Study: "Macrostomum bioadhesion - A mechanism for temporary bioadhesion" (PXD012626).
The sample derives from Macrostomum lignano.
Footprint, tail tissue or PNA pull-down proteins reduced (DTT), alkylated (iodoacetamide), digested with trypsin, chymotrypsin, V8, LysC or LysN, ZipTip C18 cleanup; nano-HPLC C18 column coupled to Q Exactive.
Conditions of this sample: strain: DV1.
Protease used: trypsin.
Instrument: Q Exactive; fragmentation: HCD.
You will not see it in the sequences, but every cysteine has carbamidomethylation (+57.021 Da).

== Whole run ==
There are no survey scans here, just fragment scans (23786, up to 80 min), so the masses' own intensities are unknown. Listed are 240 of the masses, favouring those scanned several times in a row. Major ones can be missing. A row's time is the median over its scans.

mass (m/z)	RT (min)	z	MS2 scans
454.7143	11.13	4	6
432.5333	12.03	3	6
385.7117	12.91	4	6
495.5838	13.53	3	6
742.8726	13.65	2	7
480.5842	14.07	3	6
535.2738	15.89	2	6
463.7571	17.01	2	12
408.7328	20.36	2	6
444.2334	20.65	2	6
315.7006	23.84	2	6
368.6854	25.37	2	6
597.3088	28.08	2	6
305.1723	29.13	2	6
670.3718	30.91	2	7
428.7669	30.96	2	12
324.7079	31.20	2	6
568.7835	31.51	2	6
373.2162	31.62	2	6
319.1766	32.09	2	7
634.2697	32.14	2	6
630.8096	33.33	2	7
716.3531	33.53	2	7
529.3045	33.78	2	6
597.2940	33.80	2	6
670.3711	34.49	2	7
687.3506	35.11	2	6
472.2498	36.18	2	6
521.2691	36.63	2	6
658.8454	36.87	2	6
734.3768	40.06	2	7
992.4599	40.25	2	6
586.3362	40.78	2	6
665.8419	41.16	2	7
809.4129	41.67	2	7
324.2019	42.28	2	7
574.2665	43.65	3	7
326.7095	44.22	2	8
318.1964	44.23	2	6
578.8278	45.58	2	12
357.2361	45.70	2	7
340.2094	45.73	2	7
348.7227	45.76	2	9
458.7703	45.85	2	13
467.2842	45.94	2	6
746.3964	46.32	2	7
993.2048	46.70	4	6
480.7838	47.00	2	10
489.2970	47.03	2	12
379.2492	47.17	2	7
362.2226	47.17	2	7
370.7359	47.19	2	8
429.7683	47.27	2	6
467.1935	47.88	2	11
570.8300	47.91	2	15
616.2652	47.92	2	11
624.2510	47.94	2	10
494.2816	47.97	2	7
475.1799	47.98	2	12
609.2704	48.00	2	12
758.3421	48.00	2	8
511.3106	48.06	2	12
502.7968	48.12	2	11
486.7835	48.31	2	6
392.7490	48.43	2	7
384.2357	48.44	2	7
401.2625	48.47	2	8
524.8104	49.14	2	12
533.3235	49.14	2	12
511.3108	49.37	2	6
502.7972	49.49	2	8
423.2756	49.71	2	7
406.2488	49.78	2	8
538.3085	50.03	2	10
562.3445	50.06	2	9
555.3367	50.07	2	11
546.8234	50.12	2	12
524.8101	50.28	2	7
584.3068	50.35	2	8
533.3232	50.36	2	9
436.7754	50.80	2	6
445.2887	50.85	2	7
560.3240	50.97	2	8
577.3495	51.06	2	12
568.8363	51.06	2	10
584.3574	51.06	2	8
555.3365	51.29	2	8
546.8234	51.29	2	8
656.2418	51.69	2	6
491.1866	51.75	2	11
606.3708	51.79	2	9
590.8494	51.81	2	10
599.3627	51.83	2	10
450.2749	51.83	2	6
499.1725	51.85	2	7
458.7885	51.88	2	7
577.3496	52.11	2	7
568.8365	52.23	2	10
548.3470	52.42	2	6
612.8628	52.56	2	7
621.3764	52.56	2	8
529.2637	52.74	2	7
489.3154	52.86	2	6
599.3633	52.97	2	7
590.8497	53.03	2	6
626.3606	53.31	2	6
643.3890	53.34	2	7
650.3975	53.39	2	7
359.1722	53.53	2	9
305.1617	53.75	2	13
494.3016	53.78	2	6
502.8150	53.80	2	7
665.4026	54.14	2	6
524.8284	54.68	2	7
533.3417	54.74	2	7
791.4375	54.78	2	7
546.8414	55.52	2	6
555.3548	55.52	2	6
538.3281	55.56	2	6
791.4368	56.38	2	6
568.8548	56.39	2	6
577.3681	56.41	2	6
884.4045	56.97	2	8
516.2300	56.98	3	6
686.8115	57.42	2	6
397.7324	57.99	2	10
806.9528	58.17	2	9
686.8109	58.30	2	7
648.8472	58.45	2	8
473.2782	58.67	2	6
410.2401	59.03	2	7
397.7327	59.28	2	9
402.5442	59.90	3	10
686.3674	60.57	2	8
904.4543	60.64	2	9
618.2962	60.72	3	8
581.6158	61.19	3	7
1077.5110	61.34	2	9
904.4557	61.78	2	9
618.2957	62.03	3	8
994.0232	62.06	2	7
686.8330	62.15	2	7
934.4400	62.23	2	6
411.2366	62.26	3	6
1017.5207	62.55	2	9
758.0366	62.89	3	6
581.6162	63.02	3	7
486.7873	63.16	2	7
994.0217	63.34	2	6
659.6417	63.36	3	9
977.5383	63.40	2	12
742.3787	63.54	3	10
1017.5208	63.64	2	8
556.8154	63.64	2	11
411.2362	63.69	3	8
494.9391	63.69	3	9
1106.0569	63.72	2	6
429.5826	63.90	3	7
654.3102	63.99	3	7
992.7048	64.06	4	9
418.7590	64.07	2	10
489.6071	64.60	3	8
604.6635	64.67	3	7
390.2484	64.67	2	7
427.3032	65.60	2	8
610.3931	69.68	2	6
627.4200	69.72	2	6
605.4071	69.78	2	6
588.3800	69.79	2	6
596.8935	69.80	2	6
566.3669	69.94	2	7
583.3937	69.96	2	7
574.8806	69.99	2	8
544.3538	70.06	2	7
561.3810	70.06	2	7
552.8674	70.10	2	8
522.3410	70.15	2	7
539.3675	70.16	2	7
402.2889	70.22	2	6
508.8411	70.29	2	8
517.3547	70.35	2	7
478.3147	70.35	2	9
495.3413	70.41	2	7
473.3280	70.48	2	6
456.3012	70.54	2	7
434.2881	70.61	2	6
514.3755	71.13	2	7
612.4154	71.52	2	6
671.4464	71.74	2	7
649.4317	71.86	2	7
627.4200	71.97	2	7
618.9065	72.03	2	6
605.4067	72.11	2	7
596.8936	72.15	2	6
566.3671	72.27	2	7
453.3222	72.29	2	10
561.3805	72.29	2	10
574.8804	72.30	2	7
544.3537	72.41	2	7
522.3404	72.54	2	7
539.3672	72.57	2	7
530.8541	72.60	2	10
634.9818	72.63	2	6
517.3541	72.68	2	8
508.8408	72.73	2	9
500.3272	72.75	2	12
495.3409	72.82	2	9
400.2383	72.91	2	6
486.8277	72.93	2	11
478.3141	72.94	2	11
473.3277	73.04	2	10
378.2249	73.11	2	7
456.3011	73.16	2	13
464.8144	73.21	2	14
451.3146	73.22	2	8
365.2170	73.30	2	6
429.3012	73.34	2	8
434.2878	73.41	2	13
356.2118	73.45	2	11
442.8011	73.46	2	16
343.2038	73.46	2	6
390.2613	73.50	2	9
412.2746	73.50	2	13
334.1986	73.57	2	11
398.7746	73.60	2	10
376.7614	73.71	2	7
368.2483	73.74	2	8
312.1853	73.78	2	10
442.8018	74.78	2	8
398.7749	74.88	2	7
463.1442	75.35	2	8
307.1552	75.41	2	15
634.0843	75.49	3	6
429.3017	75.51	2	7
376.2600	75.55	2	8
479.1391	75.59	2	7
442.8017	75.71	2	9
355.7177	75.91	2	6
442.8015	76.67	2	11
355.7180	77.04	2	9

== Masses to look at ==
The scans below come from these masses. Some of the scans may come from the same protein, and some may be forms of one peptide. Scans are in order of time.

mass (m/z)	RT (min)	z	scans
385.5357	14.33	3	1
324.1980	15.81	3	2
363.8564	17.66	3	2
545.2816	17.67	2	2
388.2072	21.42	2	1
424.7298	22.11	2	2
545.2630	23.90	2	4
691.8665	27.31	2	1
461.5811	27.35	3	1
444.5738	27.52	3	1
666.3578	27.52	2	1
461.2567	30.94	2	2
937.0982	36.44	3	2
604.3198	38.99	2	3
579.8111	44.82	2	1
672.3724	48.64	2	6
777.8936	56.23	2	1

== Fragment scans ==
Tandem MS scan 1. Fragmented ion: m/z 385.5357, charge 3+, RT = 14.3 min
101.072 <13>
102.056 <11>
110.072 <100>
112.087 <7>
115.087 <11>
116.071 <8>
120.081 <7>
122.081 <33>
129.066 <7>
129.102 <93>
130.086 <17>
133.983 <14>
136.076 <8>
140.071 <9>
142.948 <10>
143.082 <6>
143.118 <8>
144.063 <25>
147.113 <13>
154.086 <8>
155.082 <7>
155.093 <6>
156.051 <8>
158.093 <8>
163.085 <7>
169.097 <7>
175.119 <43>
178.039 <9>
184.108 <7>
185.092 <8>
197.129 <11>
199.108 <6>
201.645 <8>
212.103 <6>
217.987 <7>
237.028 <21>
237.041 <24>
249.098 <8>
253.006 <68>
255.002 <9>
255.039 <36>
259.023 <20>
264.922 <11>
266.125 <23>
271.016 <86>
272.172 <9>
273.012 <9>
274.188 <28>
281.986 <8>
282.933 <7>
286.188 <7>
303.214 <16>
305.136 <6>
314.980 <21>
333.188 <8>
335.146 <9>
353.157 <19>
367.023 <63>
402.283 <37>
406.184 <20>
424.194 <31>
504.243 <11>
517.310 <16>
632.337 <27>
Peak annotations:
* 101.072 = imm. Q
* 110.072 = imm. H
* 112.087 = imm. R-NH3
* 129.102 = y1-H2O
* 130.086 = y1-NH3
* 147.113 = y1
* 201.645 = y3^2
* 249.098 = b2-NH3
* 266.125 = b2
* 286.188 = y2-NH3
* 303.214 = y2
* 335.146 = b3-H2O
* 353.157 = b3
* 402.283 = y3
* 406.184 = b4-H2O
* 424.194 = b4
* 517.310 = y4
* 632.337 = y5
Possible peptides:
- HQSAVDDVRK [0.99]
From: DUF4187 domain-containing protein (BOX15_Mlig001784g5, A0A267GVG1)

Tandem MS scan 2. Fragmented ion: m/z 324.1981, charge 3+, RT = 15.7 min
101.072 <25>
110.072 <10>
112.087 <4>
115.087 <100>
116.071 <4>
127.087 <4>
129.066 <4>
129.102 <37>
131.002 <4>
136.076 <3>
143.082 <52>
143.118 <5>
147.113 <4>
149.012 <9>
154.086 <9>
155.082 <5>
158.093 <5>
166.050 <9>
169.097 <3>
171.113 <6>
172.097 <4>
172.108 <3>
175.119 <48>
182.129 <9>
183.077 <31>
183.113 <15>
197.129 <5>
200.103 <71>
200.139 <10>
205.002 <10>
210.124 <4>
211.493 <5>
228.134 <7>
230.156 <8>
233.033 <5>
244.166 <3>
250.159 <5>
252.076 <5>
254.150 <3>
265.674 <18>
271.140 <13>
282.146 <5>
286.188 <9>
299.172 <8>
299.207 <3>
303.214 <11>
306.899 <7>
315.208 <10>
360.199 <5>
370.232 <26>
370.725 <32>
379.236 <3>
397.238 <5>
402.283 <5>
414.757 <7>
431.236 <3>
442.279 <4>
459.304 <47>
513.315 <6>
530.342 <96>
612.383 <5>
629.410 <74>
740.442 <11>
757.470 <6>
Peak annotations:
* 101.072 = imm. Q
* 112.087 = imm. R-NH3
* 115.087 = a2
* 129.066 = int AG
* 143.082 = b2
* 143.118 = int VA-CO
* 158.093 = y1-NH3
* 171.113 = int VA
* 172.108 = int AQ-CO
* 175.119 = y1
* 200.103 = int AQ
* 200.139 = int QV-CO
* 228.134 = int QV
* 230.156 = y4^2
* 265.674 = y5^2
* 271.140 = int AAQ
* 286.188 = y2-NH3
* 299.172 = int AQV
* 303.214 = y2
* 315.208 = y6^2
* 370.725 = y7-NH3^2
* 379.236 = y7^2
* 402.283 = y3
* 414.757 = y8^2
* 442.279 = y4-NH3
* 459.304 = y4
* 513.315 = y5-NH3
* 530.342 = y5
* 612.383 = y6-NH3
* 629.410 = y6
* 740.442 = y7-NH3
* 757.470 = y7
Possible peptides:
- AAAQVAGVKR [0.99]
From: Electron transfer flavoprotein alpha/beta-subunit N-terminal domain-containing protein (BOX15_Mlig014121g3, A0A267G3A3)

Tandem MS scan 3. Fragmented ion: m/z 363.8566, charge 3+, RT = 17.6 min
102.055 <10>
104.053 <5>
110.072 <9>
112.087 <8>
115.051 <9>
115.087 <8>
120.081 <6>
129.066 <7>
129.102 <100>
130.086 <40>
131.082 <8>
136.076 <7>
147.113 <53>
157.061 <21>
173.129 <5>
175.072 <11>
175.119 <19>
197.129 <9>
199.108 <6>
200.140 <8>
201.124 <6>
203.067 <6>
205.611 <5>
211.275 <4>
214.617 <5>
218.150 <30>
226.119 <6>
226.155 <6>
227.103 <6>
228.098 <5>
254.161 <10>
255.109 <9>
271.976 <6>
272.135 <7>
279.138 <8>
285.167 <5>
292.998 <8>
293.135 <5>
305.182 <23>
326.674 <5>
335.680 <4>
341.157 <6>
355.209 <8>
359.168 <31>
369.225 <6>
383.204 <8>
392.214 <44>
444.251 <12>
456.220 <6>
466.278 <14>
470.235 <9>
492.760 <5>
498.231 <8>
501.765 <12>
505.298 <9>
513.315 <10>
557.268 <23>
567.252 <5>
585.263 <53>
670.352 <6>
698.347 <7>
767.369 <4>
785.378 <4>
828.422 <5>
Peak annotations:
* 102.055 = imm. E
* 112.087 = imm. R-NH3
* 129.102 = y1-H2O
* 130.086 = y1-NH3
* 147.113 = y1
* 175.072 = a2
* 199.108 = int PE-CO
* 200.140 = y2-H2O
* 201.124 = y2-NH3
* 203.067 = b2
* 218.150 = y2
* 227.103 = int PE
* 254.161 = int RP
* 272.135 = int DR
* 293.135 = b5^2
* 305.182 = y3
* 341.157 = b3-H2O
* 359.168 = b3
* 383.204 = int RPE
* 392.214 = y4
* 444.251 = y8^2
* 456.220 = b4
* 492.760 = y9-H2O^2
* 498.231 = int DRPE
* 501.765 = y9^2
* 505.298 = y5
* 557.268 = a5
* 567.252 = b5-H2O
* 585.263 = b5
* 670.352 = a6
* 698.347 = b6
* 767.369 = b7-H2O
* 785.378 = b7
Possible peptides:
- SDRPELSSAK [0.99]
From: Electron transfer flavoprotein alpha/beta-subunit N-terminal domain-containing protein (BOX15_Mlig014121g3, A0A267G3A3)

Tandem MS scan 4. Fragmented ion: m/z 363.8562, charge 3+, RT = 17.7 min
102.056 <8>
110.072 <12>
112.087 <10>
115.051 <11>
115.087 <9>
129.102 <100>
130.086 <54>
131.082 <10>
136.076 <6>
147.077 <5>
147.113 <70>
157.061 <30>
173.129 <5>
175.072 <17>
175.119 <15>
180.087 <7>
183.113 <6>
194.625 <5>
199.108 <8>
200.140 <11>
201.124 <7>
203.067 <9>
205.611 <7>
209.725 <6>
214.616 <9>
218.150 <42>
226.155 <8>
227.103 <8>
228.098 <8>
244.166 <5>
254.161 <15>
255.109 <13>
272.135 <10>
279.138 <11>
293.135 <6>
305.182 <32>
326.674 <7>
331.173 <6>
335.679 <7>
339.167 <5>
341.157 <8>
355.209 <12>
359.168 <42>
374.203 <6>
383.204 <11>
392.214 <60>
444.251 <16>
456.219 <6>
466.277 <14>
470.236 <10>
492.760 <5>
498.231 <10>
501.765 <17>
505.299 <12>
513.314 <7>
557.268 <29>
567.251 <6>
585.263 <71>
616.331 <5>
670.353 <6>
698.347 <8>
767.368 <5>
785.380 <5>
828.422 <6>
Same precursor as scan 3 and at about the same time. The peaks in common include that scan's b7, y1, y2, y3, y4, y5, y8^2 and y9^2.
Peak annotations:
* 102.056 = imm. E
* 112.087 = imm. R-NH3
* 129.102 = y1-H2O
* 130.086 = y1-NH3
* 147.113 = y1
* 175.072 = a2
* 180.087 = b3^2
* 199.108 = int PE-CO
* 200.140 = y2-H2O
* 201.124 = y2-NH3
* 203.067 = b2
* 218.150 = y2
* 227.103 = int PE
* 254.161 = int RP
* 272.135 = int DR
* 293.135 = b5^2
* 305.182 = y3
* 331.173 = a3
* 341.157 = b3-H2O
* 359.168 = b3
* 374.203 = y4-H2O
* 383.204 = int RPE
* 392.214 = y4
* 444.251 = y8^2
* 456.219 = b4
* 492.760 = y9-H2O^2
* 498.231 = int DRPE
* 501.765 = y9^2
* 505.299 = y5
* 557.268 = a5
* 567.251 = b5-H2O
* 585.263 = b5
* 616.331 = y6-H2O
* 670.353 = a6
* 698.347 = b6
* 767.368 = b7-H2O
* 785.380 = b7
Possible peptides:
- SDRPELSSAK [0.99]
From: Electron transfer flavoprotein alpha/beta-subunit N-terminal domain-containing protein (BOX15_Mlig014121g3, A0A267G3A3)

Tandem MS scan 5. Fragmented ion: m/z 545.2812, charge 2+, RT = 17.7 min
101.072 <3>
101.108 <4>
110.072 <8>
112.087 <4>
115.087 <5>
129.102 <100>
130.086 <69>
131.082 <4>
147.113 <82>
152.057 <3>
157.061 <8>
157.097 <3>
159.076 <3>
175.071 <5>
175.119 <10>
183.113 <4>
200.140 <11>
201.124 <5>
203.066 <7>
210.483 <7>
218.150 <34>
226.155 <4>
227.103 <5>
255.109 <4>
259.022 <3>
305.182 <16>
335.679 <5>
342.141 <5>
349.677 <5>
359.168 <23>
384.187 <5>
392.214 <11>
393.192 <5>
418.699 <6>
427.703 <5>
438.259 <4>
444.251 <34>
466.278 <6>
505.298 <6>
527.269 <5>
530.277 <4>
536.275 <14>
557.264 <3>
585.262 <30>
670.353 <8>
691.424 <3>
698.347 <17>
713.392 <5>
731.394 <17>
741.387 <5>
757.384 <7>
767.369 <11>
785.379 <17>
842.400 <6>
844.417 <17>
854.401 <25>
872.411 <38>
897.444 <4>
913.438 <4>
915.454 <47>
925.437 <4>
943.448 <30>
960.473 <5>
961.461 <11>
The same neutral mass as scan 3, in a different charge state and at about the same time. Shared peaks include scan 3's b6, b7, y1, y2, y3, y4, y5 and y8^2.
Peak annotations:
* 101.108 = imm. K
* 112.087 = imm. R-NH3
* 129.102 = y1-H2O
* 130.086 = y1-NH3
* 131.082 = int SA-CO
* 147.113 = y1
* 159.076 = int SA
* 175.071 = a2
* 200.140 = y2-H2O
* 201.124 = y2-NH3
* 203.066 = b2
* 218.150 = y2
* 227.103 = int PE
* 305.182 = y3
* 342.141 = b3-NH3
* 349.677 = b6^2
* 359.168 = b3
* 384.187 = b7-H2O^2
* 392.214 = y4
* 393.192 = b7^2
* 427.703 = b8-H2O^2
* 444.251 = y8^2
* 505.298 = y5
* 536.275 = precursor-H2O^2
* 557.264 = a5
* 585.262 = b5
* 670.353 = a6
* 698.347 = b6
* 731.394 = y7
* 757.384 = a7
* 767.369 = b7-H2O
* 785.379 = b7
* 844.417 = a8
* 854.401 = b8-H2O
* 872.411 = b8
* 915.454 = a9
* 925.437 = b9-H2O
* 943.448 = b9
Possible peptides:
- SDRPELSSAK [0.99]
From: Electron transfer flavoprotein alpha/beta-subunit N-terminal domain-containing protein (BOX15_Mlig014121g3, A0A267G3A3)

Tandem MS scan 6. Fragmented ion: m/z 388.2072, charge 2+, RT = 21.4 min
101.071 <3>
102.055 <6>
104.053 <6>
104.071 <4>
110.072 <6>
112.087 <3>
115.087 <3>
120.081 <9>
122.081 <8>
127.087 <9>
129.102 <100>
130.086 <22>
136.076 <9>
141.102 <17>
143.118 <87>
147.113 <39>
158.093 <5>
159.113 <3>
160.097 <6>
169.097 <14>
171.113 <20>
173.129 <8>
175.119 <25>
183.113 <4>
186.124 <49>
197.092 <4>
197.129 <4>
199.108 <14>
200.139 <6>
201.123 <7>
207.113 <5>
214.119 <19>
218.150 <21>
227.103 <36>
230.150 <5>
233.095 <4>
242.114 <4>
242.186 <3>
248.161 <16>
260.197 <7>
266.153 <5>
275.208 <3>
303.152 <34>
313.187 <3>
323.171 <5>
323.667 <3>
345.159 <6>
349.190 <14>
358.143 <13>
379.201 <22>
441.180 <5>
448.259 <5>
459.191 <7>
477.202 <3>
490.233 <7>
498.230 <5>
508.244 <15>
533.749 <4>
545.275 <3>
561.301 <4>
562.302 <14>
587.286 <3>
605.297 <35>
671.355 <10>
Peak annotations:
* 102.055 = imm. E
* 104.053 = imm. M
* 129.102 = y1-H2O
* 130.086 = y1-NH3
* 143.118 = a2
* 147.113 = y1
* 171.113 = b2
* 230.150 = y2-H2O
* 248.161 = y2
* 303.152 = y5^2
* 358.143 = int PEM
* 379.201 = y3
* 459.191 = int PEMT
* 490.233 = y4-H2O
* 508.244 = y4
* 587.286 = y5-H2O
* 605.297 = y5
Possible peptides:
- AVPEMTK [0.85]
From: Electron transfer flavoprotein alpha/beta-subunit N-terminal domain-containing protein (BOX15_Mlig014121g3, A0A267G3A3)

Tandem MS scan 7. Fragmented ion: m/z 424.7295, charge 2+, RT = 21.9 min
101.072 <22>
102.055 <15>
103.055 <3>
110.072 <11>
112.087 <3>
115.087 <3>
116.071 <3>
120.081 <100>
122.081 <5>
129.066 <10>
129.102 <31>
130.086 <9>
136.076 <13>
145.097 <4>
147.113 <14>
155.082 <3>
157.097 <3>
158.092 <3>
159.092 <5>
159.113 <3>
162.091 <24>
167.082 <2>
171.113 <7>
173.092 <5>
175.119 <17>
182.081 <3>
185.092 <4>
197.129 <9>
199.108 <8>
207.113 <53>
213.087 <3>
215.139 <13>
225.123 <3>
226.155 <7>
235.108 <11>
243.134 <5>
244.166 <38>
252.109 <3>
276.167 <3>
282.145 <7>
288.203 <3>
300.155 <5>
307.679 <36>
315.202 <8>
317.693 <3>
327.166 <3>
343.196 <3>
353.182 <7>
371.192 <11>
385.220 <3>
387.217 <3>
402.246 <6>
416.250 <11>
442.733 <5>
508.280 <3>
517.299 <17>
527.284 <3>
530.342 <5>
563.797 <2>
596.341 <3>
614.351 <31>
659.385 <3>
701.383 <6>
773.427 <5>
Peak annotations:
* 120.081 = imm. F
* 129.102 = y1-H2O
* 130.086 = y1-NH3
* 145.097 = int TA-CO
* 147.113 = y1
* 155.082 = int TA-H2O
* 157.097 = int SP-CO
* 167.082 = int SP-H2O
* 171.113 = int PT-CO
* 173.092 = int TA
* 185.092 = int SP
* 199.108 = int PT
* 207.113 = a2
* 226.155 = y2-H2O
* 235.108 = b2
* 244.166 = y2
* 282.145 = int PTT-H2O
* 300.155 = int PTT
* 307.679 = y6^2
* 315.202 = y3
* 371.192 = int PTTA
* 416.250 = y4
* 517.299 = y5
* 596.341 = y6-H2O
* 614.351 = y6
* 701.383 = y7
Possible peptides:
- FSPTTAPK [0.99]
From: Glutathione peroxidase (A0A1I8I0I2)

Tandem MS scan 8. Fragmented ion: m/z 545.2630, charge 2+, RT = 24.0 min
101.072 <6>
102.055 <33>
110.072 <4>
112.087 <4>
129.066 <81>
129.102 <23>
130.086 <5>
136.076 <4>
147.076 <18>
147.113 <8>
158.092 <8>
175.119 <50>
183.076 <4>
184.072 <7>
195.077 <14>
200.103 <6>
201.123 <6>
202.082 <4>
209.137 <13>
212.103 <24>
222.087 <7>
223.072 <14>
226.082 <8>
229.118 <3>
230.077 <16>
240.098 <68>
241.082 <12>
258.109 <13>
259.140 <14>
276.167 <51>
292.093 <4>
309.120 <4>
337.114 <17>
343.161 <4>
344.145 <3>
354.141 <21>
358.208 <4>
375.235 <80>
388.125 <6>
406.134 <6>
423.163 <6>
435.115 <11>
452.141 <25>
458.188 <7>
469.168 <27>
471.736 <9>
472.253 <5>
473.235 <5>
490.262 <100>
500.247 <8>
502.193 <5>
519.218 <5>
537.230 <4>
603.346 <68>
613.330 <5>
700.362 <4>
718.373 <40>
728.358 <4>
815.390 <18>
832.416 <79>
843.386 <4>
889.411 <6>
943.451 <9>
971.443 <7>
Peak annotations:
* 101.072 = imm. Q
* 102.055 = a1
* 112.087 = imm. R-NH3
* 158.092 = y1-NH3
* 175.119 = y1
* 201.123 = int VT
* 202.082 = int ND-CO
* 229.118 = int DL
* 230.077 = int ND
* 240.098 = b2-H2O
* 241.082 = b2-NH3
* 258.109 = b2
* 259.140 = y2-NH3
* 276.167 = y2
* 343.161 = int NDL
* 344.145 = int DLD
* 354.141 = b3-H2O
* 358.208 = y3-NH3
* 375.235 = y3
* 458.188 = int NDLD
* 469.168 = b4-H2O
* 471.736 = y8-H2O^2
* 472.253 = y4-H2O
* 473.235 = y4-NH3
* 490.262 = y4
* 603.346 = y5
* 700.362 = y6-H2O
* 718.373 = y6
* 815.390 = y7-NH3
* 832.416 = y7
* 943.451 = y8-NH3
Possible peptides:
- EQNDLDVTR [0.99]
From: Major vault protein (A0A1I8JD39)

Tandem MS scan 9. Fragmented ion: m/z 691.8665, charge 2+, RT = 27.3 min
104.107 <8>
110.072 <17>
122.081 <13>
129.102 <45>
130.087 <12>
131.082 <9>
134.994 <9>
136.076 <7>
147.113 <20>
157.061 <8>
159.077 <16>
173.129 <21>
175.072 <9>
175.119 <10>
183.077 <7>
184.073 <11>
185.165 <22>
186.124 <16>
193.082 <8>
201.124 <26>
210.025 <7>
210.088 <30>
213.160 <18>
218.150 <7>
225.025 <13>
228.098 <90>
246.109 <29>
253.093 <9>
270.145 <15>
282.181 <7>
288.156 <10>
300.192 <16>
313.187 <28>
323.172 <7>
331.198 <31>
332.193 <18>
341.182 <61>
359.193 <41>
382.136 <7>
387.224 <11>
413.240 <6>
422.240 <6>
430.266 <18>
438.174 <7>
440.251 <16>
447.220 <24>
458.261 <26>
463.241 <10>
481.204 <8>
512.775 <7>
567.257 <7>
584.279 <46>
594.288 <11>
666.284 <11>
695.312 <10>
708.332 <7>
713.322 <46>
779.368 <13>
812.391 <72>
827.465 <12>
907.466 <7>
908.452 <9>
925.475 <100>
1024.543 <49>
Peak annotations:
* 110.072 = imm. H
* 129.102 = y1-H2O
* 130.087 = y1-NH3
* 131.082 = a2
* 147.113 = y1
* 157.061 = int SS-H2O
* 159.077 = b2
* 175.072 = int SS
* 185.165 = int LV-CO
* 201.124 = y2-NH3
* 213.160 = int LV
* 218.150 = y2
* 228.098 = b3-H2O
* 246.109 = b3
* 253.093 = int HD
* 270.145 = int SSL-H2O
* 282.181 = int SLV-H2O
* 288.156 = int SSL
* 300.192 = int SLV
* 331.198 = a4
* 332.193 = y3
* 341.182 = b4-H2O
* 359.193 = b4
* 382.136 = int EHD
* 387.224 = int SSLV
* 430.266 = a5
* 438.174 = int HDNA
* 440.251 = b5-H2O
* 447.220 = y4
* 458.261 = b5
* 463.241 = y8^2
* 481.204 = int VEHD
* 512.775 = y9^2
* 567.257 = y5-NH3
* 584.279 = y5
* 695.312 = y6-H2O
* 713.322 = y6
* 812.391 = y7
* 907.466 = y8-H2O
* 908.452 = y8-NH3
* 925.475 = y8
* 1024.543 = y9
Possible peptides:
- ASSLVIVEHDNAK [0.99]
From: Electron transfer flavoprotein alpha/beta-subunit N-terminal domain-containing protein (BOX15_Mlig014121g3, A0A267G3A3)

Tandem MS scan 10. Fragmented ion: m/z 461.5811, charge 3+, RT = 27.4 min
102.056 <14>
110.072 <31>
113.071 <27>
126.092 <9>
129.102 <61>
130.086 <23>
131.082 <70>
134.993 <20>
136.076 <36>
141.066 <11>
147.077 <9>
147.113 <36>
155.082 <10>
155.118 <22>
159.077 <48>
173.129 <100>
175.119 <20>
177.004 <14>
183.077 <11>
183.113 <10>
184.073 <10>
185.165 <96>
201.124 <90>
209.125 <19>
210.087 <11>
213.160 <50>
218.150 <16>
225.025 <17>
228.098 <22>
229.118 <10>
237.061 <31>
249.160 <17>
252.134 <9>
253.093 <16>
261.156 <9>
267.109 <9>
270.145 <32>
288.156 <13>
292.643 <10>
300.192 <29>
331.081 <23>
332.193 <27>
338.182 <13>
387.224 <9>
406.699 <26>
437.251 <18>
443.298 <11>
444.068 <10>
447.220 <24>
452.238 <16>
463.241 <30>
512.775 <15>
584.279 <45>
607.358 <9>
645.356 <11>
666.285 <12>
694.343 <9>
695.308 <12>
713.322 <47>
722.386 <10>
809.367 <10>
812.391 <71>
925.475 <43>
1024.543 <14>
Same neutral mass as scan 9, at another charge and at about the same time. Shared peaks include that scan's y4, y5, y6, y7, y8, y8^2, y9 and y9^2.
Peak annotations:
* 102.056 = imm. E
* 110.072 = imm. H
* 129.102 = y1-H2O
* 130.086 = y1-NH3
* 131.082 = a2
* 141.066 = b2-H2O
* 147.113 = y1
* 159.077 = b2
* 185.165 = int LV-CO
* 201.124 = y2-NH3
* 213.160 = int LV
* 218.150 = y2
* 228.098 = b3-H2O
* 229.118 = int VE
* 253.093 = int HD
* 267.109 = int EH
* 270.145 = int SSL-H2O
* 288.156 = int SSL
* 292.643 = y5^2
* 300.192 = int SLV
* 332.193 = y3
* 387.224 = int SSLV
* 406.699 = y7^2
* 447.220 = y4
* 463.241 = y8^2
* 512.775 = y9^2
* 584.279 = y5
* 695.308 = y6-H2O
* 713.322 = y6
* 812.391 = y7
* 925.475 = y8
* 1024.543 = y9
Possible peptides:
- ASSLVIVEHDNAK [0.99]
From: Electron transfer flavoprotein alpha/beta-subunit N-terminal domain-containing protein (BOX15_Mlig014121g3, A0A267G3A3)

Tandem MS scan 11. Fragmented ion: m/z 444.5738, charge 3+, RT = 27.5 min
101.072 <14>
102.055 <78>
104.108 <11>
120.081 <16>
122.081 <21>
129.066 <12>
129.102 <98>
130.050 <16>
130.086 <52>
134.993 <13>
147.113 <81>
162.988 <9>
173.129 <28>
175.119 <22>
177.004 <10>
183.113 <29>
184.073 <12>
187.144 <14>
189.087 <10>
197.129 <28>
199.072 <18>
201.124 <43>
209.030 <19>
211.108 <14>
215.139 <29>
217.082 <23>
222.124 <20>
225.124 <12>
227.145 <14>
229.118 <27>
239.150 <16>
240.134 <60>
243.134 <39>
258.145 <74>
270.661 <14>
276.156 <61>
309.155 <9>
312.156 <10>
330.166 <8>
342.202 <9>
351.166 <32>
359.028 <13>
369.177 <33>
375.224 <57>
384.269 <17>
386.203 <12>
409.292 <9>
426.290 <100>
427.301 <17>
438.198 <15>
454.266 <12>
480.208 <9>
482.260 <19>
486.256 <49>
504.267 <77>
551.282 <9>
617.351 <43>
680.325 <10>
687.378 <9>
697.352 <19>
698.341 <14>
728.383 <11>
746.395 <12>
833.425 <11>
Peak annotations:
* 101.072 = a1
* 102.055 = imm. E
* 120.081 = b2-H2O^2
* 129.102 = y1-H2O
* 130.086 = y1-NH3
* 147.113 = y1
* 173.129 = int LS-CO
* 183.113 = int LS-H2O
* 189.087 = int SE-CO
* 199.072 = int SE-H2O
* 201.124 = int LS
* 211.108 = int EV-H2O
* 215.139 = int EL-CO
* 217.082 = int SE
* 225.124 = int EL-H2O
* 229.118 = int EV
* 239.150 = b2-H2O
* 240.134 = b2-NH3
* 243.134 = int EL
* 258.145 = y2-H2O
* 276.156 = y2
* 312.156 = int ELS-H2O
* 330.166 = int ELS
* 342.202 = int IEV
* 369.177 = b3-NH3
* 375.224 = y3
* 386.203 = b3
* 482.260 = b4-NH3
* 486.256 = y4-H2O
* 504.267 = y4
* 617.351 = y5
* 697.352 = b6-H2O
* 698.341 = b6-NH3
* 728.383 = y6-H2O
* 746.395 = y6
* 833.425 = y7
Possible peptides:
- QKELSEIEVEK [0.99]
From: Major vault protein (A0A1I8JD39)

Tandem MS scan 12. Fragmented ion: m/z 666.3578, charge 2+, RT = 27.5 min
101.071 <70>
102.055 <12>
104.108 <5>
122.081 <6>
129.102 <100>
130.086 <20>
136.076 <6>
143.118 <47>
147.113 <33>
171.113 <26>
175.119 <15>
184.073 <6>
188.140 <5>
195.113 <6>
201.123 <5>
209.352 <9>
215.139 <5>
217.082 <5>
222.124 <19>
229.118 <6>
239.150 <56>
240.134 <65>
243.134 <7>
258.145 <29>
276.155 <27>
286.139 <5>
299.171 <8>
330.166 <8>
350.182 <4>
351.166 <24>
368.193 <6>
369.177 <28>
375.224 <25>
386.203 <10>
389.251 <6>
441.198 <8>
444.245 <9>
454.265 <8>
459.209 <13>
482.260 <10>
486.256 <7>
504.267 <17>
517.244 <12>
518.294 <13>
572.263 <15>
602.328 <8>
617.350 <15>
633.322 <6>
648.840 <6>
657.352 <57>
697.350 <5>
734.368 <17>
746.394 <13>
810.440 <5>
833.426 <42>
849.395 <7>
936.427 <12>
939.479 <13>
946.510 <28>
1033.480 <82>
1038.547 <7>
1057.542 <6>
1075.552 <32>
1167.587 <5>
The same neutral mass as scan 11, at another charge and at about the same time. Shared peaks include that scan's b3, y1, y2, y3, y4, y5, y6 and y7.
Peak annotations:
* 101.071 = a1
* 102.055 = imm. E
* 129.102 = y1-H2O
* 130.086 = y1-NH3
* 147.113 = y1
* 201.123 = int LS
* 215.139 = int EL-CO
* 217.082 = int SE
* 229.118 = int EV
* 239.150 = b2-H2O
* 240.134 = b2-NH3
* 243.134 = int EL
* 258.145 = y2-H2O
* 276.155 = y2
* 330.166 = int ELS
* 368.193 = b3-H2O
* 369.177 = b3-NH3
* 375.224 = y3
* 386.203 = b3
* 459.209 = int ELSE
* 482.260 = b4-NH3
* 486.256 = y4-H2O
* 504.267 = y4
* 602.328 = y10^2
* 617.350 = y5
* 657.352 = precursor-H2O^2
* 697.350 = b6-H2O
* 746.394 = y6
* 810.440 = b7-H2O
* 833.426 = y7
* 939.479 = b8-H2O
* 946.510 = y8
* 1038.547 = b9-H2O
* 1057.542 = y9-H2O
* 1075.552 = y9
* 1167.587 = b10-H2O
Possible peptides:
- QKELSEIEVEK [0.99]
From: Major vault protein (A0A1I8JD39)

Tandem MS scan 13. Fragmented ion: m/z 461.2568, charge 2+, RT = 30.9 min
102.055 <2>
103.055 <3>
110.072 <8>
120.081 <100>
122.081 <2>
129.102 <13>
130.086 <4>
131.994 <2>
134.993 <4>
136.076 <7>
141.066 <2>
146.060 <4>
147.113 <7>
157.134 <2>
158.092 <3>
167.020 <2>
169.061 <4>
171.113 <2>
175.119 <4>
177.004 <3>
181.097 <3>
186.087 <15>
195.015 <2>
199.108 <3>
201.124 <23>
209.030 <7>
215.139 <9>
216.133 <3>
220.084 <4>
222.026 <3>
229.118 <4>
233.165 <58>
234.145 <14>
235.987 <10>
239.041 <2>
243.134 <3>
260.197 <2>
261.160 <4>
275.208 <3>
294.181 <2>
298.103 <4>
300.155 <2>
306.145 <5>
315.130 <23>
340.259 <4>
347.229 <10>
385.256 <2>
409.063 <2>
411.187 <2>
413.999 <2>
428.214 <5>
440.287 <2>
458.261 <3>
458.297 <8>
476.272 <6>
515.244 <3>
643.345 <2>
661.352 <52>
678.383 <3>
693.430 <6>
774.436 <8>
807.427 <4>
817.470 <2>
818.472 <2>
Peak annotations:
* 102.055 = imm. E
* 120.081 = imm. F
* 129.102 = y1-H2O
* 130.086 = y1-NH3
* 147.113 = y1
* 158.092 = int GQ-CO
* 171.113 = int IG
* 186.087 = int GQ
* 201.124 = int LS
* 215.139 = int EL-CO
* 216.133 = y2-H2O
* 233.165 = a2
* 234.145 = y2
* 243.134 = int EL
* 261.160 = b2
* 315.130 = int GQE
* 347.229 = y3
* 428.214 = int IGQE
* 458.261 = y4-H2O
* 476.272 = y4
* 643.345 = y6-H2O
* 661.352 = y6
* 774.436 = y7
Possible peptides:
- FIGQELSK [0.99]
From: Electron transfer flavoprotein alpha/beta-subunit N-terminal domain-containing protein (BOX15_Mlig014121g3, A0A267G3A3)

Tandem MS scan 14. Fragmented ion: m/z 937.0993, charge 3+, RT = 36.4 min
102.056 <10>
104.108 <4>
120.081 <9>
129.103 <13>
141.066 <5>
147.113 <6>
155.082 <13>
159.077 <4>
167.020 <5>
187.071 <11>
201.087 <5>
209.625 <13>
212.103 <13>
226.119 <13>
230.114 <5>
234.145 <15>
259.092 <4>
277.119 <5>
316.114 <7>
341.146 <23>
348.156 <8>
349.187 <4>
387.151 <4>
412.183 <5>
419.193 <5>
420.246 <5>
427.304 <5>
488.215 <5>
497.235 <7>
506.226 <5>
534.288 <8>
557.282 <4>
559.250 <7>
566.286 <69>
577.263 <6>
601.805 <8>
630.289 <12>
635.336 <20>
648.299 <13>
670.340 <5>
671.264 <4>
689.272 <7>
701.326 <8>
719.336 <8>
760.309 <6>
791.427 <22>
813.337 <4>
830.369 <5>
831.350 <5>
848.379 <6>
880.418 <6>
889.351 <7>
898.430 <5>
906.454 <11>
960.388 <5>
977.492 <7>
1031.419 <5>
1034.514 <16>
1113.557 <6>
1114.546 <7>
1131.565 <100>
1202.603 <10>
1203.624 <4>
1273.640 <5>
Peak annotations:
* 102.056 = imm. E
* 120.081 = imm. F
* 129.103 = y1-H2O
* 141.066 = b2-H2O
* 147.113 = y1
* 155.082 = int PG
* 159.077 = b2
* 187.071 = int GE
* 201.087 = int EA
* 212.103 = b3-H2O
* 226.119 = int APG
* 230.114 = b3
* 234.145 = y2
* 259.092 = int EE
* 277.119 = int FE
* 316.114 = int GEE
* 341.146 = int PGAD
* 348.156 = int AFE
* 387.151 = int AGEE
* 419.193 = int AFEA
* 420.246 = y4
* 488.215 = b5-H2O
* 497.235 = int PGADGV
* 506.226 = b5
* 534.288 = y5
* 557.282 = y12-H2O^2
* 559.250 = b6-H2O
* 566.286 = y12^2
* 577.263 = b6
* 601.805 = y13^2
* 630.289 = b7-H2O
* 635.336 = y6
* 648.299 = b7
* 701.326 = b8-H2O
* 719.336 = b8
* 791.427 = y8
* 830.369 = b9-H2O
* 848.379 = b9
* 906.454 = y9
* 977.492 = y10
* 1034.514 = y11
* 1113.557 = y12-H2O
* 1114.546 = y12-NH3
* 1131.565 = y12
* 1202.603 = y13
* 1273.640 = y14
Possible peptides:
- GTAFEAAAETGGSAGEEAAPGADGVTNSVSK [0.99]
From: Electron transfer flavoprotein alpha/beta-subunit N-terminal domain-containing protein (BOX15_Mlig014121g3, A0A267G3A3)

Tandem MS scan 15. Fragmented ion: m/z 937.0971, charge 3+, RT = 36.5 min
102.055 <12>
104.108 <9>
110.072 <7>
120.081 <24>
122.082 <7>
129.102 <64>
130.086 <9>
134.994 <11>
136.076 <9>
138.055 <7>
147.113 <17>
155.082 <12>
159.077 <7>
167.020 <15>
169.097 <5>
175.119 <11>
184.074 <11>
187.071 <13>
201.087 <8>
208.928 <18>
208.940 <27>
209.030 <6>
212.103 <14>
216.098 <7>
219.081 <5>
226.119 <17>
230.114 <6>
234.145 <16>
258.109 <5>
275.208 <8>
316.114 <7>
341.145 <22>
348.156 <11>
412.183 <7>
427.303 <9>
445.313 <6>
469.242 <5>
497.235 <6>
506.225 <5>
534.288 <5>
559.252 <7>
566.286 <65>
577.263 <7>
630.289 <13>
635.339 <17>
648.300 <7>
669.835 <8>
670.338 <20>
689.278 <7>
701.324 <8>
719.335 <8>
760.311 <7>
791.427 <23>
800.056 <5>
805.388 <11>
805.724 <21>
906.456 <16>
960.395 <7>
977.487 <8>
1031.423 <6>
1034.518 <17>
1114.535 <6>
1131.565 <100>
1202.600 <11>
Same precursor as scan 14 and at about the same time. Shared peaks include scan 14's y6, y8, y9, y10, y11, y12, y12^2 and y13.
Peak annotations:
* 102.055 = imm. E
* 120.081 = imm. F
* 129.102 = y1-H2O
* 130.086 = y1-NH3
* 147.113 = y1
* 155.082 = int PG
* 159.077 = b2
* 169.097 = int AP
* 187.071 = int GE
* 201.087 = int EA
* 212.103 = b3-H2O
* 216.098 = int TN
* 226.119 = int APG
* 230.114 = b3
* 234.145 = y2
* 258.109 = int AGE
* 316.114 = int GEE
* 341.145 = int PGAD
* 348.156 = int AFE
* 497.235 = int PGADGV
* 506.225 = b5
* 534.288 = y5
* 559.252 = b6-H2O
* 566.286 = y12^2
* 577.263 = b6
* 630.289 = b7-H2O
* 635.339 = y6
* 648.300 = b7
* 701.324 = b8-H2O
* 719.335 = b8
* 791.427 = y8
* 906.456 = y9
* 977.487 = y10
* 1034.518 = y11
* 1114.535 = y12-NH3
* 1131.565 = y12
* 1202.600 = y13
Possible peptides:
- GTAFEAAAETGGSAGEEAAPGADGVTNSVSK [0.99]
From: Electron transfer flavoprotein alpha/beta-subunit N-terminal domain-containing protein (BOX15_Mlig014121g3, A0A267G3A3)

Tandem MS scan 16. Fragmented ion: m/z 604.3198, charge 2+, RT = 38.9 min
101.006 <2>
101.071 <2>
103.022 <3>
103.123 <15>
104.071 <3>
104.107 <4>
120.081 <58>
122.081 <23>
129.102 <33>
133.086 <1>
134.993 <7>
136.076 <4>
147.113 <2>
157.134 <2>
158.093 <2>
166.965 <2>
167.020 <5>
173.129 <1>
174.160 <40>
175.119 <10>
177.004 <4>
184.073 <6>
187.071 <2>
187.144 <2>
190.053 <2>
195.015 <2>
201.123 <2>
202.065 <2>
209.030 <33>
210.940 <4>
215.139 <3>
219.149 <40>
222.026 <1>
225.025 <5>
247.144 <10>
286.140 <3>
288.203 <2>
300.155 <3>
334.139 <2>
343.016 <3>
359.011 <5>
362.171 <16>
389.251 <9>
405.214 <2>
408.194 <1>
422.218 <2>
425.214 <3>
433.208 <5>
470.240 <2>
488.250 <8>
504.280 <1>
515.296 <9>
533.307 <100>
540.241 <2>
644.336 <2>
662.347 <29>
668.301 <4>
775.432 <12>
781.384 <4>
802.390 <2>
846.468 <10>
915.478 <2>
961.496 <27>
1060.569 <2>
Peak annotations:
* 120.081 = imm. F
* 158.093 = y1-NH3
* 175.119 = y1
* 219.149 = a2
* 247.144 = b2
* 286.140 = int VDA
* 288.203 = y2
* 300.155 = int DAI
* 362.171 = b3
* 389.251 = y3
* 405.214 = a4
* 433.208 = b4
* 504.280 = y4
* 644.336 = y6-H2O
* 662.347 = y6
* 775.432 = y7
* 846.468 = y8
* 961.496 = y9
* 1060.569 = y10
Possible peptides:
- FVDAIGTDTLR [0.99]
From: Major vault protein (A0A1I8JD39)

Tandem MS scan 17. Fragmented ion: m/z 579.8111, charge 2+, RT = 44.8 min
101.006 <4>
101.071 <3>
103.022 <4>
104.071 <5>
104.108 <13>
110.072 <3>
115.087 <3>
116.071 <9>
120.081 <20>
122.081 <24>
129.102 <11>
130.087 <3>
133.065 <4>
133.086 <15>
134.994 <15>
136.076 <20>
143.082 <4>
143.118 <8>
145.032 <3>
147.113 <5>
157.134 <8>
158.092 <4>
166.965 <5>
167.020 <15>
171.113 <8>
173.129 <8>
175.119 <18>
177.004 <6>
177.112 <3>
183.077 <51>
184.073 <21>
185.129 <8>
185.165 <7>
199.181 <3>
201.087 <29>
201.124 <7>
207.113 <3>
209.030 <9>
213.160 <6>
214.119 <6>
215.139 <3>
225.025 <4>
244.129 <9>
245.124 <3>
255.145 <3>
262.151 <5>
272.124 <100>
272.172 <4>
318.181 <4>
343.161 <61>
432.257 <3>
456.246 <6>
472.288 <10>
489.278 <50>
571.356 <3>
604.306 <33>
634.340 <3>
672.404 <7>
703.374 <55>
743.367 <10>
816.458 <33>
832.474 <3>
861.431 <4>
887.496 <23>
Peak annotations:
* 115.087 = int AA-CO
* 143.082 = int AA
* 143.118 = int GL-CO
* 157.134 = int AI-CO
* 158.092 = y1-NH3
* 171.113 = int GL
* 173.129 = int LS-CO
* 175.119 = y1
* 183.077 = b2-H2O
* 185.129 = int AI
* 185.165 = int IV-CO
* 201.087 = b2
* 201.124 = int LS
* 213.160 = int IV
* 214.119 = int AAA
* 244.129 = a3
* 245.124 = y2-NH3
* 262.151 = y2
* 272.124 = b3
* 343.161 = b4
* 432.257 = y4
* 456.246 = b5
* 489.278 = y5
* 604.306 = y6
* 703.374 = y7
* 816.458 = y8
* 887.496 = y9
Possible peptides:
- [Acetyl]-SAAAIVDGGLSR [0.99]
From: Ig-like domain-containing protein (BOX15_Mlig000066g1, A0A267EYX3)

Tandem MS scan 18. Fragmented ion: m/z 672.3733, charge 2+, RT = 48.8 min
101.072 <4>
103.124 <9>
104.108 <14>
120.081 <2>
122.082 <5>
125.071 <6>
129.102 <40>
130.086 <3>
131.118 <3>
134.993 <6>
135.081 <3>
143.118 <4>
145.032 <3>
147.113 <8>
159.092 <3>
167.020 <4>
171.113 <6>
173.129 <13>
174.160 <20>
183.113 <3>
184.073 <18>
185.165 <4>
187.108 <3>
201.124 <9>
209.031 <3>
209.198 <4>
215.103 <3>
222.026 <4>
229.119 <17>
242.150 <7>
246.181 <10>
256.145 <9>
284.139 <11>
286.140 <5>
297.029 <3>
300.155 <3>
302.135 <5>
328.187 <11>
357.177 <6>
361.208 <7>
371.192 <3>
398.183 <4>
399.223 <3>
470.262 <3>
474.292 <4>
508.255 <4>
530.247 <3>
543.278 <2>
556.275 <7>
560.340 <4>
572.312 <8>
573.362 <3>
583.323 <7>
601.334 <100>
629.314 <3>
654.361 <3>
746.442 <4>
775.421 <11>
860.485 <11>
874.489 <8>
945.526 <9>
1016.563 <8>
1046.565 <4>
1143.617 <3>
Peak annotations:
* 129.102 = y1-H2O
* 130.086 = y1-NH3
* 147.113 = y1
* 201.124 = a2
* 229.119 = b2
* 242.150 = int VAA
* 246.181 = y2
* 286.140 = int DVA
* 302.135 = int VSD
* 328.187 = b3
* 357.177 = int DVAA
* 361.208 = y3
* 399.223 = b4
* 470.262 = b5
* 474.292 = y4
* 573.362 = y5
* 775.421 = y7
* 874.489 = y8
* 945.526 = y9
* 1016.563 = y10
Possible peptides:
- LDVAAVSDVIDVK [0.99]
From: Electron transfer flavoprotein alpha/beta-subunit N-terminal domain-containing protein (BOX15_Mlig014121g3, A0A267G3A3)

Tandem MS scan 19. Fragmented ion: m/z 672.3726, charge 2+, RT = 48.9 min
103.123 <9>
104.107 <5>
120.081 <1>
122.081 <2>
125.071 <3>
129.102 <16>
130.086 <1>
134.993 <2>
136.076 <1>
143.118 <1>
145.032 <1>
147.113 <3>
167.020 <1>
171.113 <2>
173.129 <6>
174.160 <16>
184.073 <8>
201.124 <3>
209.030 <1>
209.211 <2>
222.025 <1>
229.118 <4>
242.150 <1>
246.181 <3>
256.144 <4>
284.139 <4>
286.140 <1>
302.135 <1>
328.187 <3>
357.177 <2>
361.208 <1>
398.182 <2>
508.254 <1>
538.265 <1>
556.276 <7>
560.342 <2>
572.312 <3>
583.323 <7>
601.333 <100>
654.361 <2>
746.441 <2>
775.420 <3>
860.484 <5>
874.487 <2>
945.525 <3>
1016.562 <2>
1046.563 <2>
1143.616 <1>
Same precursor as scan 18 and at about the same time. Recurring here: that scan's b3, y1, y2, y3, y7, y8, y9 and y10.
Peak annotations:
* 129.102 = y1-H2O
* 130.086 = y1-NH3
* 147.113 = y1
* 201.124 = a2
* 229.118 = b2
* 246.181 = y2
* 328.187 = b3
* 361.208 = y3
* 775.420 = y7
* 874.487 = y8
* 945.525 = y9
* 1016.562 = y10
Possible peptides:
- LDVAAVSDVIDVK [0.90]
From: Electron transfer flavoprotein alpha/beta-subunit N-terminal domain-containing protein (BOX15_Mlig014121g3, A0A267G3A3)

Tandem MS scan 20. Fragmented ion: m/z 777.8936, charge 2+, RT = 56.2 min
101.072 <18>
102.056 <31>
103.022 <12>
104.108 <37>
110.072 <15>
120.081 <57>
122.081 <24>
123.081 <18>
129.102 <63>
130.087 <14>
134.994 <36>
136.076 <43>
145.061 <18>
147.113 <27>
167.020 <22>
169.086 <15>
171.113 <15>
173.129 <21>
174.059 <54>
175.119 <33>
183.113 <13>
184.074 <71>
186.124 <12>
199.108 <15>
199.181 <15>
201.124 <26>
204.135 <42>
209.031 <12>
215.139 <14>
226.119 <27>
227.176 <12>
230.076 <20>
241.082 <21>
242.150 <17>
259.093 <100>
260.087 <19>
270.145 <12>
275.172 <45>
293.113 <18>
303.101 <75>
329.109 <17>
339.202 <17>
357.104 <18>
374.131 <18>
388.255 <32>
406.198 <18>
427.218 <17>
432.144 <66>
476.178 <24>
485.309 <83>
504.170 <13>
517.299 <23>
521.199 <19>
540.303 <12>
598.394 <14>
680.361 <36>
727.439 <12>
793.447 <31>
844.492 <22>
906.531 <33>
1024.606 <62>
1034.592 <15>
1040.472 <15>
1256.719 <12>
Peak annotations:
* 101.072 = imm. Q
* 102.056 = imm. E
* 120.081 = imm. F
* 129.102 = y1-H2O
* 130.087 = y1-NH3
* 136.076 = imm. Y
* 145.061 = b2
* 147.113 = y1
* 186.124 = y2-H2O
* 204.135 = y2
* 242.150 = int LAG
* 260.087 = b3
* 275.172 = y3
* 357.104 = b4-NH3
* 374.131 = b4
* 388.255 = y4
* 406.198 = int LYE
* 504.170 = b5-NH3
* 517.299 = y5
* 521.199 = b5
* 680.361 = y6
* 793.447 = y7
* 906.531 = y8
* 1034.592 = y9
Possible peptides:
- SGDNFQLLYELAGK [0.99]
From: Electron transfer flavoprotein alpha/beta-subunit N-terminal domain-containing protein (BOX15_Mlig014121g3, A0A267G3A3)

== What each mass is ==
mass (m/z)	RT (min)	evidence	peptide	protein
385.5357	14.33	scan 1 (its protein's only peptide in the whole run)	HQSAVDDVRK	DUF4187 domain-containing protein (A0A267GVG1) (rests on one peptide)
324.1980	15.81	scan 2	AAAQVAGVKR	Electron transfer flavoprotein alpha/beta-subunit N-terminal domain-containing protein (A0A267G3A3)
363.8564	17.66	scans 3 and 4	SDRPELSSAK	Electron transfer flavoprotein alpha/beta-subunit N-terminal domain-containing protein (A0A267G3A3)
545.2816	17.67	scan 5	SDRPELSSAK	Electron transfer flavoprotein alpha/beta-subunit N-terminal domain-containing protein (A0A267G3A3)
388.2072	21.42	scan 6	AVPEMTK	Electron transfer flavoprotein alpha/beta-subunit N-terminal domain-containing protein (A0A267G3A3)
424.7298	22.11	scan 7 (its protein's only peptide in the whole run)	FSPTTAPK	Glutathione peroxidase (A0A1I8I0I2) (rests on one peptide)
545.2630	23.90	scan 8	EQNDLDVTR	Major vault protein (A0A1I8JD39)
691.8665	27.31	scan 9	ASSLVIVEHDNAK	Electron transfer flavoprotein alpha/beta-subunit N-terminal domain-containing protein (A0A267G3A3)
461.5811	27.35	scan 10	ASSLVIVEHDNAK	Electron transfer flavoprotein alpha/beta-subunit N-terminal domain-containing protein (A0A267G3A3)
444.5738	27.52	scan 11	QKELSEIEVEK	Major vault protein (A0A1I8JD39)
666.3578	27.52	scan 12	QKELSEIEVEK	Major vault protein (A0A1I8JD39)
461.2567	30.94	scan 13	FIGQELSK	Electron transfer flavoprotein alpha/beta-subunit N-terminal domain-containing protein (A0A267G3A3)
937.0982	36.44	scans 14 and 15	GTAFEAAAETGGSAGEEAAPGADGVTNSVSK	Electron transfer flavoprotein alpha/beta-subunit N-terminal domain-containing protein (A0A267G3A3)
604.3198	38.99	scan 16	FVDAIGTDTLR	Major vault protein (A0A1I8JD39)
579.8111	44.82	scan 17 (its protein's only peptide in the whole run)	[Acetyl]-SAAAIVDGGLSR	Ig-like domain-containing protein (A0A267EYX3) (rests on one peptide)
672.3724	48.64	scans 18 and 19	LDVAAVSDVIDVK	Electron transfer flavoprotein alpha/beta-subunit N-terminal domain-containing protein (A0A267G3A3)
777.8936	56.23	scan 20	SGDNFQLLYELAGK	Electron transfer flavoprotein alpha/beta-subunit N-terminal domain-containing protein (A0A267G3A3)

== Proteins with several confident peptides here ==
- Scans 2, 3, 4, 5, 6, 9, 10, 13, 14, 15, 18, 19 and 20: 8 peptides of Electron transfer flavoprotein alpha/beta-subunit N-terminal domain-containing protein (BOX15_Mlig014121g3, A0A267G3A3). These scans cover residues 81-93, 130-139, 191-203, 234-282, 293-306 and 388-394 of its 397 residues.
- Scans 8, 11, 12 and 16: 3 peptides of Major vault protein (A0A1I8JD39). These scans cover residues 768-787 and 791-801 of its 861 residues.